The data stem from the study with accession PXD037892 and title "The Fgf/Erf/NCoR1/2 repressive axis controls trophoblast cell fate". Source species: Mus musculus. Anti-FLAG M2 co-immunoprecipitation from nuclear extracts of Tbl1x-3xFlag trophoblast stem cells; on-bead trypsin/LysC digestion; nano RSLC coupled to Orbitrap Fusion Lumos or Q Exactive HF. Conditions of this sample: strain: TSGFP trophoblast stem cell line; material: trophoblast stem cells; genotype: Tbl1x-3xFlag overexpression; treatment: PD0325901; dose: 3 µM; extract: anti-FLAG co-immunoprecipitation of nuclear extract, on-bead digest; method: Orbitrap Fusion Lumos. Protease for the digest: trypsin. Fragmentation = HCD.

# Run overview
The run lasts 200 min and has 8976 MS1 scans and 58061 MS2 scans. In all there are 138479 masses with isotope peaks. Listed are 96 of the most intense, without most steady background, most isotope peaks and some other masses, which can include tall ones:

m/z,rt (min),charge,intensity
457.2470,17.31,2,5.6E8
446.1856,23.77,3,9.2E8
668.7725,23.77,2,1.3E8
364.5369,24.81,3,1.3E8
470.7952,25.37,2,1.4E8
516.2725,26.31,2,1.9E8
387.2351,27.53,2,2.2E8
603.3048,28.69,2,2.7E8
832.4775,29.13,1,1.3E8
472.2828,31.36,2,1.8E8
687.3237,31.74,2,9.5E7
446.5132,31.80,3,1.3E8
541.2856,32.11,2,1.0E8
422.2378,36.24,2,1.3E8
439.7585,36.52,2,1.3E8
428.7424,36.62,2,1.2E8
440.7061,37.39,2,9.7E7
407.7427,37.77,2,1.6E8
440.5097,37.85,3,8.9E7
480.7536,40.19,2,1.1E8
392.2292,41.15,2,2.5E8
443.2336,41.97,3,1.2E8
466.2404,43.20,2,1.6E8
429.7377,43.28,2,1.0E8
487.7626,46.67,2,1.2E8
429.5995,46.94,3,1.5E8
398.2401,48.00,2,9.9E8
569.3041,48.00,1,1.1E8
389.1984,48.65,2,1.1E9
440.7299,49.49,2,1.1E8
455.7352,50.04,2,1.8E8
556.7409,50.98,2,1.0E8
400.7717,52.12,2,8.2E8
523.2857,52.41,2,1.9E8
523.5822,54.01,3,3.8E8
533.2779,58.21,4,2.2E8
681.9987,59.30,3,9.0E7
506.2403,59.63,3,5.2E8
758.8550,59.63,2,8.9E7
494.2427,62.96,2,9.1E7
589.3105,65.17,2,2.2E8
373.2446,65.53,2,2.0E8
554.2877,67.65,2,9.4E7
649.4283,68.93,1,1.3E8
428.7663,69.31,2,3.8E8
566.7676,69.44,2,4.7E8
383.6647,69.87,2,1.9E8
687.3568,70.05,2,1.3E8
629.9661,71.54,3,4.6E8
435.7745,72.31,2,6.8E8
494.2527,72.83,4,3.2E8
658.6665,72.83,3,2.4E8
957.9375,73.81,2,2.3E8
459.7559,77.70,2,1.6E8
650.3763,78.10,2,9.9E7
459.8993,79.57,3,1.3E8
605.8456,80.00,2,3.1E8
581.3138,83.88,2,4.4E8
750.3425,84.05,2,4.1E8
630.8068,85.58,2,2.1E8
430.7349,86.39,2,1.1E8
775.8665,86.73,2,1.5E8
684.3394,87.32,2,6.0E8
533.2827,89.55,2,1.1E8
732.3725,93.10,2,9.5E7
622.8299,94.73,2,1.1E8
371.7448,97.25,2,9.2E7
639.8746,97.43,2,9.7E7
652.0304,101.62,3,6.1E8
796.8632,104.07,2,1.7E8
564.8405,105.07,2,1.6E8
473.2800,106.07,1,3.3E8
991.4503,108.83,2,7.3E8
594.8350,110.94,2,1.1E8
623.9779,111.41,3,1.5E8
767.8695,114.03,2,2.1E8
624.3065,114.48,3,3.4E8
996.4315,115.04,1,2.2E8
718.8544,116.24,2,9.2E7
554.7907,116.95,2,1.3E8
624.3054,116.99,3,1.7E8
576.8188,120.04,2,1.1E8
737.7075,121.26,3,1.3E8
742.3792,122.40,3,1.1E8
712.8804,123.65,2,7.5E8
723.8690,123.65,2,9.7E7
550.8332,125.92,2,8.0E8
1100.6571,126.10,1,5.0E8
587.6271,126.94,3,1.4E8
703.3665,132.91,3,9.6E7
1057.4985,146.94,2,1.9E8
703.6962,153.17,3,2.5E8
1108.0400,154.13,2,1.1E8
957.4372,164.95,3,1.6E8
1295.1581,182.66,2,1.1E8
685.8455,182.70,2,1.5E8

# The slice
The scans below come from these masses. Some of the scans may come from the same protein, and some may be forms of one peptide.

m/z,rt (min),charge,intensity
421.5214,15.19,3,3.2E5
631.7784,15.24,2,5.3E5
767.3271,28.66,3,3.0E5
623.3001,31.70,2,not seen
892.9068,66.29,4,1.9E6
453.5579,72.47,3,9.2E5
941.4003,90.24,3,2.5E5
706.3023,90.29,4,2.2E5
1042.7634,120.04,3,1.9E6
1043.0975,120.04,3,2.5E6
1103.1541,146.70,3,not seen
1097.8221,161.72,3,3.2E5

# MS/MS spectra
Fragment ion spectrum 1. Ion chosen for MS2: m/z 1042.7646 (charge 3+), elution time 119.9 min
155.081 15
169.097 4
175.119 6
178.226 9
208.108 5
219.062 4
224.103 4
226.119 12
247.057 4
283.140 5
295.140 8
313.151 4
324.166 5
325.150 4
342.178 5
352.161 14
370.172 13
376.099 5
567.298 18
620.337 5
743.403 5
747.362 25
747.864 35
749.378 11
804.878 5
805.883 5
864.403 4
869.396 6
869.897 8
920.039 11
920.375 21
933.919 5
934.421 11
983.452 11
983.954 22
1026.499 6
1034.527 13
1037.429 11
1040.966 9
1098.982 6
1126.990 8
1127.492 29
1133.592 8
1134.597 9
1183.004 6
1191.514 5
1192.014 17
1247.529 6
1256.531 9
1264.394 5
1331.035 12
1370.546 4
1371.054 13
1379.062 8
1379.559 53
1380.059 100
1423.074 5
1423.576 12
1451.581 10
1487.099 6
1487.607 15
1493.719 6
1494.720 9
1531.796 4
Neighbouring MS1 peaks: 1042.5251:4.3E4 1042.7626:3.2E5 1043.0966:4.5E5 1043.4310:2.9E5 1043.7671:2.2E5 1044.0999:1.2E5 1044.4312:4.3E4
Proposed peptides:
1. GPAGSPC[Methylthio]EEGDDVEEDGTSDLRDEASSVTR [0.99]
Source protein: Zinc finger CCCH domain-containing protein 18 (Zc3h18, Q0P678)
Fragment annotation:
747.86	y14(2+) M+1
747.36	y14(2+)
983.95	y18(2+) M+1
567.30	y10(2+)
155.08	b2
352.16	b5-H2O
370.17	b5
1371.05	y25-NH3(2+) M+1
226.12	b3
983.45	y18(2+)
749.38	y7
934.42	y17(2+) M+1
1134.60	y10 M+1
1494.72	y14 M+1
1040.97	y19(2+)
869.90	y16(2+) M+1
1126.99	y21(2+)
1379.06	y25(2+)
1133.59	y10
1183.00	y22-NH3(2+)
175.12	y1
869.40	y16(2+)
1493.72	y14
1247.53	y23-NH3(2+)
342.18	a5
933.92	y17(2+)
208.11	b3-H2O
376.10	PC[Methylthio]E internal
1191.51	y22(2+)
283.14	b4
620.34	y6
804.88	y15(2+)
1370.55	y25-NH3(2+)
313.15	PAGS internal
864.40	y8

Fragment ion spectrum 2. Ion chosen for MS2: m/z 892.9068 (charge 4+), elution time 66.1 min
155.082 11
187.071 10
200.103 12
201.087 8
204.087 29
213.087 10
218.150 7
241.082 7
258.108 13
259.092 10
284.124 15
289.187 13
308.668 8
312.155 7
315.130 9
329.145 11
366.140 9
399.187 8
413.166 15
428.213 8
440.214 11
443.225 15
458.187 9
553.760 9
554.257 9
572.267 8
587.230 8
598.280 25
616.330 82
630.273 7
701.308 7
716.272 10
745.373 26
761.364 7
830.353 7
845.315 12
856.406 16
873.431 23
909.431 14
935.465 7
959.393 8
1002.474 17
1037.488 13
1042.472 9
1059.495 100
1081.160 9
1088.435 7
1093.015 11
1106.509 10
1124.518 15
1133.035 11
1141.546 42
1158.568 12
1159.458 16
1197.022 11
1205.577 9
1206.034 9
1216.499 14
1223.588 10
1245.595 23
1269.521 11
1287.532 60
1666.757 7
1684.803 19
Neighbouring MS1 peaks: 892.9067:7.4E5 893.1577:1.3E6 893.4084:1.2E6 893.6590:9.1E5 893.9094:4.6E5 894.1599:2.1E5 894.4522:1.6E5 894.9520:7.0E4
Proposed peptides:
1. AGAEEEEEKGEGAPGEEGKPDVQSVGEQEPTEAAK [0.99]
Source protein: Zinc finger CCCH domain-containing protein 18 (Zc3h18, Q0P678)
Fragment annotation:
1059.50	y10
616.33	y6
1287.53	b13
1141.55	y22(2+)
745.37	y7
598.28	PGEEGK internal
873.43	y8
1245.60	y12
1684.80	y16
1002.47	y9
856.41	y8-NH3
413.17	PGEE internal
284.12	PGE internal
1216.50	b12
289.19	y3
258.11	EQ internal
845.32	b8
1158.57	y11
200.10	b3
329.15	b4
155.08	PG internal
1269.52	b13-H2O
440.21	PDVQ internal
1133.04	y22-NH3(2+)
1093.02	y21(2+)
1197.02	b24-H2O(2+)
187.07	GE internal
259.09	EE internal
213.09	PD internal
716.27	b7
1042.47	y10-NH3
1205.58	y24(2+)
315.13	GEQ internal
458.19	b5
1206.03	b24(2+)
399.19	PTEA internal
201.09	AE internal
308.67	y6(2+)
587.23	b6
428.21	y8-H2O(2+)
218.15	y2
241.08	EE-H2O internal
761.36	y22(3+)
312.16	PDV internal
935.47	y18(2+)

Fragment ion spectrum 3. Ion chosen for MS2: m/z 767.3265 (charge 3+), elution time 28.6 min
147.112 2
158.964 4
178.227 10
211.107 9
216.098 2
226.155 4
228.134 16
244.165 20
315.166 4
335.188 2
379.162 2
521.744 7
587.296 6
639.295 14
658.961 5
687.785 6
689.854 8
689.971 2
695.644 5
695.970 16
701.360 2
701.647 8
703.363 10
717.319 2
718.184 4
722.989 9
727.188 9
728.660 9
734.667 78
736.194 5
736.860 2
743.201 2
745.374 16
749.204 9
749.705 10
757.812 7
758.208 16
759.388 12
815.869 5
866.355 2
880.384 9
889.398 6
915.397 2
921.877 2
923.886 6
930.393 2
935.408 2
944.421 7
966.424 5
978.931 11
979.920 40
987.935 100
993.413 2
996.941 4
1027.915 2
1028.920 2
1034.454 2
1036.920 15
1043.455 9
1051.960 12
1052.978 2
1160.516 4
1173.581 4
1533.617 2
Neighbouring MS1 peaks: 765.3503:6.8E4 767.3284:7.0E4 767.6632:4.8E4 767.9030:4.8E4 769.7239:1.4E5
Proposed peptides:
1. VQSQEETRSDEEDRAS[Phospho]EPK [0.95]
Source protein: Zinc finger CCCH domain-containing protein 18 (Zc3h18, Q0P678)
Fragment annotation:
987.94	y17-H3PO4(2+)
734.67	precursor-H3PO4(3+)
979.92	b17-H3PO4(2+)
244.17	y2
228.13	b2
1036.92	y17(2+)
1051.96	y18-H3PO4(2+)
880.38	y15-H3PO4(2+)
211.11	b2-NH3
944.42	y16-H3PO4(2+)
521.74	y9-H3PO4(2+)
815.87	y14-H3PO4(2+)
315.17	b3
226.16	y2-H2O
1160.52	b10
915.40	b16-H3PO4(2+)
993.41	y16(2+)
1027.92	y17-H2O(2+)
216.10	QS internal
335.19	y6-H3PO4(2+)
1533.62	b13
147.11	y1

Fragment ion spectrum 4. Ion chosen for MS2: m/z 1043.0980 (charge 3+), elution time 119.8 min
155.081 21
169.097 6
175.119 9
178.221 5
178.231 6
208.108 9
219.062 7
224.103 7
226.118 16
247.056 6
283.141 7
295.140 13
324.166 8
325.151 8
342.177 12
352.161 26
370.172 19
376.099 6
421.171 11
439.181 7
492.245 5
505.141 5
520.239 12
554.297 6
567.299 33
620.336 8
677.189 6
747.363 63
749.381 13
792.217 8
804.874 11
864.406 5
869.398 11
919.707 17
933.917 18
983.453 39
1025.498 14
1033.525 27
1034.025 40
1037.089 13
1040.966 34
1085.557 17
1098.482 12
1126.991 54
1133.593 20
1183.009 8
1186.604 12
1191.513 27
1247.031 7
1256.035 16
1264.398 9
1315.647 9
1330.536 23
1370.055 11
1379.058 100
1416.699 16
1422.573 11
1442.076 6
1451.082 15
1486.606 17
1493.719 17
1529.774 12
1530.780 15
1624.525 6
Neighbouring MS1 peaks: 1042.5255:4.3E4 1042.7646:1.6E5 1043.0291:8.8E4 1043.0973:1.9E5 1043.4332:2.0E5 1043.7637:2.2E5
Proposed peptides:
1. GPAGSPC[Methylthio]EEGDDVEEDGTSDLRDEASSVTR selected as M+1 [0.99]
Source protein: Zinc finger CCCH domain-containing protein 18 (Zc3h18, Q0P678)
Fragment annotation:
1379.06	y25(2+)
747.36	y14(2+)
1126.99	y21(2+)
983.45	y18(2+)
1040.97	y19(2+)
567.30	y10(2+)
1191.51	y22(2+)
352.16	b5-H2O
1330.54	y24(2+)
155.08	b2
1133.59	y10
370.17	b5
933.92	y17(2+)
1493.72	y14
1486.61	y28(2+)
226.12	b3
1256.04	y23(2+)
1451.08	y27(2+)
749.38	y7
1037.09	precursor-NH3(3+)
1098.48	y20(2+)
342.18	a5
1370.06	y25-H2O(2+)
1422.57	y26(2+)
869.40	y16(2+)
804.87	y15(2+)
208.11	b3-H2O
175.12	y1
1183.01	y22-NH3(2+)
620.34	y6
283.14	b4
219.06	PC[Methylthio]-CO internal
1247.03	y23-H2O(2+)
376.10	PC[Methylthio]E internal
247.06	PC[Methylthio] internal
169.10	PA internal
1442.08	y27-H2O(2+)
677.19	PC[Methylthio]EEGD internal
864.41	y8
505.14	PC[Methylthio]EE internal

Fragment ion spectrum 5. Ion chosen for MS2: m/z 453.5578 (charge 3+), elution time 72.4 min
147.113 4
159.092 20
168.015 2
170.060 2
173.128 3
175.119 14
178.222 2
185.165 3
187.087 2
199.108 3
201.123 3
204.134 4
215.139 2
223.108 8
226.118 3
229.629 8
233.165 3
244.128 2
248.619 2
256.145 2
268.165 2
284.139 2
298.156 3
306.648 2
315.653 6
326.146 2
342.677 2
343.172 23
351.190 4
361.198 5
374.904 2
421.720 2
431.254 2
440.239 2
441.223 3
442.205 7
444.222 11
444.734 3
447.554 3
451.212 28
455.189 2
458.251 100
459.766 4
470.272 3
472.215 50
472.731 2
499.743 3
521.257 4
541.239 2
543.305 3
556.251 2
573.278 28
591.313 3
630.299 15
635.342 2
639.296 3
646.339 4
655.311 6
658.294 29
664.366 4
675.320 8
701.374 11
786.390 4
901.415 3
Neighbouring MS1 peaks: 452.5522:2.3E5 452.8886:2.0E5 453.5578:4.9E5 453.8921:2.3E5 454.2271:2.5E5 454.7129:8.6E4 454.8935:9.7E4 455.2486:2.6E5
Proposed peptides:
1. RADEWKDPWR [0.99]
Source protein: Zinc finger CCCH domain-containing protein 18 (Zc3h18, Q0P678)
Fragment annotation:
458.25	y3
472.22	b4
658.29	b5
451.21	b7(2+)
573.28	y4
343.17	b3
159.09	immonium W
630.30	a5
175.12	y1
444.22	a4
701.37	y5
229.63	y3(2+)
442.21	b7-H2O(2+)
361.20	y2
351.19	y5(2+)
786.39	b6
901.42	b7
441.22	y3-NH3
447.55	precursor-H2O(3+)
499.74	b8(2+)
440.24	y3-H2O
455.19	b4-NH3
284.14	PW internal
556.25	y4-NH3
342.68	y5-NH3(2+)
244.13	KD internal
326.15	b3-NH3
256.15	PW-CO internal

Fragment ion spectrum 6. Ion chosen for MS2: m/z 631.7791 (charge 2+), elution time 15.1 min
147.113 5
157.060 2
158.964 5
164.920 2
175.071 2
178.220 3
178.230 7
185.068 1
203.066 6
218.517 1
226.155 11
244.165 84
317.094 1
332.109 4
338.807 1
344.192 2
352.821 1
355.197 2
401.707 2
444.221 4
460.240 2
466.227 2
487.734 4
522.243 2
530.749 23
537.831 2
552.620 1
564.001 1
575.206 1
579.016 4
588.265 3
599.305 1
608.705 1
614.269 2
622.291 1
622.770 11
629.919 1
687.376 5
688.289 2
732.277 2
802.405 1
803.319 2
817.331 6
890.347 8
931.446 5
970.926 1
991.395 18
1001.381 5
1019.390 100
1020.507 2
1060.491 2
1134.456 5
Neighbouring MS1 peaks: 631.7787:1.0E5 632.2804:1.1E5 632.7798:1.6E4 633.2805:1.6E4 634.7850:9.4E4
Proposed peptides:
1. SDEEDRASEPK [0.99]
Source protein: Zinc finger CCCH domain-containing protein 18 (Zc3h18, Q0P678)
Fragment annotation:
1019.39	b9
244.17	y2
530.75	y9(2+)
991.40	a9
226.16	y2-H2O
622.77	precursor-H2O(2+)
890.35	b8
203.07	b2
687.38	y6
1001.38	b9-H2O
931.45	y8
147.11	y1
332.11	b3
444.22	RASE internal
588.27	y10(2+)
460.24	y4
803.32	b7
355.20	y3-H2O
1060.49	y9
732.28	b6
466.23	y8(2+)
175.07	a2
401.71	y7(2+)
344.19	y6(2+)
802.41	y7

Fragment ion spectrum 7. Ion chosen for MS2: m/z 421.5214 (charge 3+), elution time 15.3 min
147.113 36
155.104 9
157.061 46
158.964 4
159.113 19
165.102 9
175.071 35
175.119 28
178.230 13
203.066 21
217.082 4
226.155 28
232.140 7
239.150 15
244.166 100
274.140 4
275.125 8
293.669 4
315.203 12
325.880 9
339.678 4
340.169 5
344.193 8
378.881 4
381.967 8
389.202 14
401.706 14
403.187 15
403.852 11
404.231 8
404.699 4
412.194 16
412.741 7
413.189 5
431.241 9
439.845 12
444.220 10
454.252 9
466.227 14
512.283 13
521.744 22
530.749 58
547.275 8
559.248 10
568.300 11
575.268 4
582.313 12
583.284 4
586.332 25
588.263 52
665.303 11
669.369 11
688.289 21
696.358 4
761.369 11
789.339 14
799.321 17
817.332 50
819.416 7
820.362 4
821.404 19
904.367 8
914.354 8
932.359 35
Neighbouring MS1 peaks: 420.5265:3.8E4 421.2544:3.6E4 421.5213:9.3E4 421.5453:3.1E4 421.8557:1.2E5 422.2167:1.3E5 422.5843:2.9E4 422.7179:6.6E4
Same neutral mass as scan 6, at another charge and at about the same time. The peaks in common include scan 6's b2, y1, y2, y6(2+), y7(2+), y8(2+), y9(2+) and y10(2+).
Proposed peptides:
1. SDEEDRASEPK [0.99]
Source protein: Zinc finger CCCH domain-containing protein 18 (Zc3h18, Q0P678)
Fragment annotation:
244.17	y2
530.75	y9(2+)
588.26	y10(2+)
147.11	y1
175.07	a2
226.16	y2-H2O
521.74	y9-H2O(2+)
203.07	b2
466.23	y8(2+)
401.71	y7(2+)
669.37	y6-H2O
444.22	RASE internal
344.19	y6(2+)

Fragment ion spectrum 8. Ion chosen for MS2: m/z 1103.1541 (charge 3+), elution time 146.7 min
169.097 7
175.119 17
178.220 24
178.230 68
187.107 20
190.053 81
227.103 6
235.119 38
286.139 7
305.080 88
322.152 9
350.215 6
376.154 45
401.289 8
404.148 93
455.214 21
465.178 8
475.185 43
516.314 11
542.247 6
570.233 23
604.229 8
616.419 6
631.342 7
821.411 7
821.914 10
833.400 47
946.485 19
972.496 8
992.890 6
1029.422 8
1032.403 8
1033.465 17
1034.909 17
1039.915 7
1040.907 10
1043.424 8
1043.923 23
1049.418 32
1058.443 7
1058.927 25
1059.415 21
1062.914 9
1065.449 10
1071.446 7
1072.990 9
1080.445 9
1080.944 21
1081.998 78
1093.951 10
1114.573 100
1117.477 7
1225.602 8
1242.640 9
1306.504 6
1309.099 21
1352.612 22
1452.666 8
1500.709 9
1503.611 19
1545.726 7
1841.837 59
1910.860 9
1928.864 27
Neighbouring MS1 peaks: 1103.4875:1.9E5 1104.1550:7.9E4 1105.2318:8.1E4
Proposed peptides:
1. [Acetyl]-M[Oxidation]DVAESPELDPHSPEDEEQPALSDDDILR [0.99]
Source protein: Zinc finger CCCH domain-containing protein 18 (Zc3h18, Q0P678)
Fragment annotation:
1114.57	y10
404.15	b3
305.08	b2
190.05	b1
1082.00	y19(2+)
1841.84	y16
833.40	y7
376.15	a3
475.19	b4
235.12	PH internal
1928.86	y17
1352.61	y24(2+)
455.21	PELD internal
1309.10	y23(2+)
946.49	y8
175.12	y1
1033.47	y18(2+)
516.31	y4
1910.86	y17-H2O
1242.64	y11
1072.99	y19-H2O(2+)
322.15	PHS internal
1500.71	y13
1452.67	y26(2+)
401.29	y3
1225.60	y11-NH3
604.23	b5
286.14	DVA internal
631.34	y5
169.10	PA internal
227.10	PE internal

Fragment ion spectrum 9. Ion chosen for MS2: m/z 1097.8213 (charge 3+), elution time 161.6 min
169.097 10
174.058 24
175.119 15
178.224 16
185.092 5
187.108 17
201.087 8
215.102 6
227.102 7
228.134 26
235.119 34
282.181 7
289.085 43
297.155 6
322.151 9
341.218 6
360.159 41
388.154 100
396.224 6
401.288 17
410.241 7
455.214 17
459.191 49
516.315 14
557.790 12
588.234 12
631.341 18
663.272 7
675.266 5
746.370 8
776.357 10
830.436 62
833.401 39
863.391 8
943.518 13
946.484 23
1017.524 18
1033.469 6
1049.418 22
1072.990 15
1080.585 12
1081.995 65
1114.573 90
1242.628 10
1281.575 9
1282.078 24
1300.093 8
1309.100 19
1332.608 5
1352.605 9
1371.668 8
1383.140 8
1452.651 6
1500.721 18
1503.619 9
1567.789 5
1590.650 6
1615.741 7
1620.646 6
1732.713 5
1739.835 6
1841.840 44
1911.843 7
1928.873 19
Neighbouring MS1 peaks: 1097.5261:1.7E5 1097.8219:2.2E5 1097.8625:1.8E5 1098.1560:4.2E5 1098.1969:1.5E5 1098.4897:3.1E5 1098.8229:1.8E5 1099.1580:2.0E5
Relative to scan 8, the neutral mass is about 16.00 Da lighter. The peaks in common include that scan's y13, y16, y17, y18(2+), y19(2+), y23(2+), y24(2+) and y26(2+). Shifted by that mass: scan 8's b1 to 174.06, b2 to 289.09, b3 to 388.15, b4 to 459.19, b5 to 588.23.
Proposed peptides:
1. [Acetyl]-MDVAESPELDPHSPEDEEQPALSDDDILR [0.99]
Source protein: Zinc finger CCCH domain-containing protein 18 (Zc3h18, Q0P678)
Fragment annotation:
388.15	b3
1114.57	y10
1082.00	y19(2+)
459.19	b4
1841.84	y16
289.09	b2
360.16	a3
833.40	y7
235.12	PH internal
174.06	b1
946.48	y8
1309.10	y23(2+)
1928.87	y17
631.34	y5
1017.52	y9
1500.72	y13
401.29	y3
455.21	PELD internal
187.11	DV-CO internal
1072.99	y19-H2O(2+)
175.12	y1
516.32	y4
557.79	y10(2+)
588.23	b5
169.10	PA internal
1242.63	y11
1352.61	y24(2+)
322.15	PHS internal
746.37	y6
1371.67	y12
201.09	AE internal
1300.09	y23-H2O(2+)
663.27	PHSPED internal
227.10	PE internal
1911.84	y17-NH3
282.18	PAL internal
1615.74	y14
410.24	QPAL internal
215.10	DV internal
1033.47	y18(2+)
1452.65	y26(2+)
297.16	QPA internal
675.27	b6
185.09	SP internal
Probably mixed in: LNLSVTTPYNADFDGDEMNLHLPQSLETR (3+, m/z 1097.53): b2 228.13, b3 341.22, y7 830.44, y8 943.52, y9 1080.59, y13 1567.79, y15 1739.84

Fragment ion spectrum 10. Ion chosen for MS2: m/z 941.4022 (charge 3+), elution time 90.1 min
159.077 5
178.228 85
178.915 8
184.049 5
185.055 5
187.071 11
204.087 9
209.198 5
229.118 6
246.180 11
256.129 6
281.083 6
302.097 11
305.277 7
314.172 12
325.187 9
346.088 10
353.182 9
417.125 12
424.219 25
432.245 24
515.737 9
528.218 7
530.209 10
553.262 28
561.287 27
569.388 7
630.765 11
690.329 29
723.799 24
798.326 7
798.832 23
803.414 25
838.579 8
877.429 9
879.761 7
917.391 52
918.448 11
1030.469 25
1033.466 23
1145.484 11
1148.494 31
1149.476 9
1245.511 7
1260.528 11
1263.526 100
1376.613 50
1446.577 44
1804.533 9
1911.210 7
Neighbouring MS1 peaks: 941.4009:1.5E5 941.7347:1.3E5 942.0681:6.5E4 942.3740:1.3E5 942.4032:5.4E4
Proposed peptides:
1. KKEDDDGEIDDGEIDDDDLEEGEVK [0.99]
Source protein: Zinc finger CCCH domain-containing protein 18 (Zc3h18, Q0P678)
Fragment annotation:
1263.53	y11
917.39	b8
1376.61	y12
1446.58	b13
1148.49	y10
690.33	y6
561.29	y5
1030.47	b9
803.41	y7
723.80	b13(2+)
432.25	y4
1033.47	y9
417.13	DDGE internal
302.10	DGE internal
1260.53	b11
187.07	GE internal
918.45	y8
1145.48	b10
246.18	y2
630.77	b11(2+)
346.09	DDD internal
515.74	b9(2+)
1245.51	y11-H2O
229.12	ID internal
159.08	GE-CO internal

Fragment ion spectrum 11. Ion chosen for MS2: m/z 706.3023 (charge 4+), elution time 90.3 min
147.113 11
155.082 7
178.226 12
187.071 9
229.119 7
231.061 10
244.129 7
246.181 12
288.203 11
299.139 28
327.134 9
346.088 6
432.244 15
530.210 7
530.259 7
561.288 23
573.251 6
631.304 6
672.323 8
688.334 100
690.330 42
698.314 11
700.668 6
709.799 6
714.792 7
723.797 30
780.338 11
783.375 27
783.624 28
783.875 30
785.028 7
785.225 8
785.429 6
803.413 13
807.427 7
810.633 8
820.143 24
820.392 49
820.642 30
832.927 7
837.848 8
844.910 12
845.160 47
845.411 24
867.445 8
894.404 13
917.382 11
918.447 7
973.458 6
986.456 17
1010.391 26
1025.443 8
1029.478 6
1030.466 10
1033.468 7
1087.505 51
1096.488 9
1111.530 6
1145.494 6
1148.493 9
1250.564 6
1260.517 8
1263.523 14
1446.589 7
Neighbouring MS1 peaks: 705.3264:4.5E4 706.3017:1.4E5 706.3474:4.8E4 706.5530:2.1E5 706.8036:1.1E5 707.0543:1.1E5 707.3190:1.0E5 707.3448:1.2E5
The same neutral mass as scan 10, in a different charge state and at about the same time. The peaks in common include scan 10's y4, y5, y6, y7, y8, y9, y10 and y11.
Proposed peptides:
1. KKEDDDGEIDDGEIDDDDLEEGEVK [0.99]
Source protein: Zinc finger CCCH domain-containing protein 18 (Zc3h18, Q0P678)
Fragment annotation:
690.33	y6
723.80	b13(2+)
1010.39	b18(2+)
561.29	y5
432.24	y4
1263.52	y11
803.41	y7
246.18	y2
917.38	b8
780.34	b14(2+)
147.11	y1
1030.47	b9
1148.49	y10
672.32	y6-H2O
1260.52	b11
837.85	b15(2+)
1446.59	b13
714.79	b13-H2O(2+)
918.45	y8
1033.47	y9
346.09	DDD internal
1145.49	b10
573.25	b10(2+)

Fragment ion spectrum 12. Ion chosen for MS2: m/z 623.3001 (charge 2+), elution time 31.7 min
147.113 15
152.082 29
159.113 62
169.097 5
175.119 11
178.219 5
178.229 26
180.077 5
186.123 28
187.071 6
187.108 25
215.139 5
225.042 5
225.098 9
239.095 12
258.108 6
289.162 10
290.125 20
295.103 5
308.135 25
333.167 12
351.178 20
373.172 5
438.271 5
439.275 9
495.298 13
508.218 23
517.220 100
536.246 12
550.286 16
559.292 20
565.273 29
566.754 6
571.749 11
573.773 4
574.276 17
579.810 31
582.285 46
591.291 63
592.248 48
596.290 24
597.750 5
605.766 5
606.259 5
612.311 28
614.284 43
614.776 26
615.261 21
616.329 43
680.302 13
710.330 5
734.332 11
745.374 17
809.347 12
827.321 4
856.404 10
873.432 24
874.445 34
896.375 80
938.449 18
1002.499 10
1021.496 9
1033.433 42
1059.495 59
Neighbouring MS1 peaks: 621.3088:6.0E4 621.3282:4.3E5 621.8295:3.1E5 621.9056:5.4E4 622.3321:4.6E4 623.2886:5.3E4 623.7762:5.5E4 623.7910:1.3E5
Relative to scan 2, the neutral mass is about 2323.01 Da lighter. Recurring here: scan 2's y6, y7, y8 and y10.
Proposed peptides:
1. SVGEQEPTEAAK [0.80]
Source protein: Zinc finger CCCH domain-containing protein 18 (Zc3h18, Q0P678), if the peptide is right
Fragment annotation:
159.11	a2
1059.50	y10
616.33	y6
187.11	b2
873.43	y8
745.37	y7
147.11	y1
856.40	y8-NH3
169.10	b2-H2O
373.17	b4

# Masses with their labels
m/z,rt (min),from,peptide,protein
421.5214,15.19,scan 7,SDEEDRASEPK,Zc3h18
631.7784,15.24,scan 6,SDEEDRASEPK,Zc3h18
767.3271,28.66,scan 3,VQSQEETRSDEEDRAS[Phospho]EPK,Zc3h18
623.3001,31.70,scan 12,SVGEQEPTEAAK (uncertain),"Zc3h18, if the peptide is right"
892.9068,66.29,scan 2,AGAEEEEEKGEGAPGEEGKPDVQSVGEQEPTEAAK,Zc3h18
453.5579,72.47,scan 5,RADEWKDPWR,Zc3h18
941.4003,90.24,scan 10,KKEDDDGEIDDGEIDDDDLEEGEVK,Zc3h18
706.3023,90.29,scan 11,KKEDDDGEIDDGEIDDDDLEEGEVK,Zc3h18
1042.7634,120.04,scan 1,GPAGSPC[Methylthio]EEGDDVEEDGTSDLRDEASSVTR,Zc3h18
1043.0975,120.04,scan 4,GPAGSPC[Methylthio]EEGDDVEEDGTSDLRDEASSVTR selected as M+1,Zc3h18
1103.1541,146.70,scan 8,[Acetyl]-M[Oxidation]DVAESPELDPHSPEDEEQPALSDDDILR,Zc3h18
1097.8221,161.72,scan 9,[Acetyl]-MDVAESPELDPHSPEDEEQPALSDDDILR,Zc3h18

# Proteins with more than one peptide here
- Scans 1, 2, 3, 4, 5, 6, 7, 8, 9, 10 and 11: 7 peptides of Zinc finger CCCH domain-containing protein 18 (Zc3h18, Q0P678). These scans cover residues 1-29, 56-74, 88-117, 146-180, 183-207 and 507-516 of its 948 residues. Scan 12 may belong here too.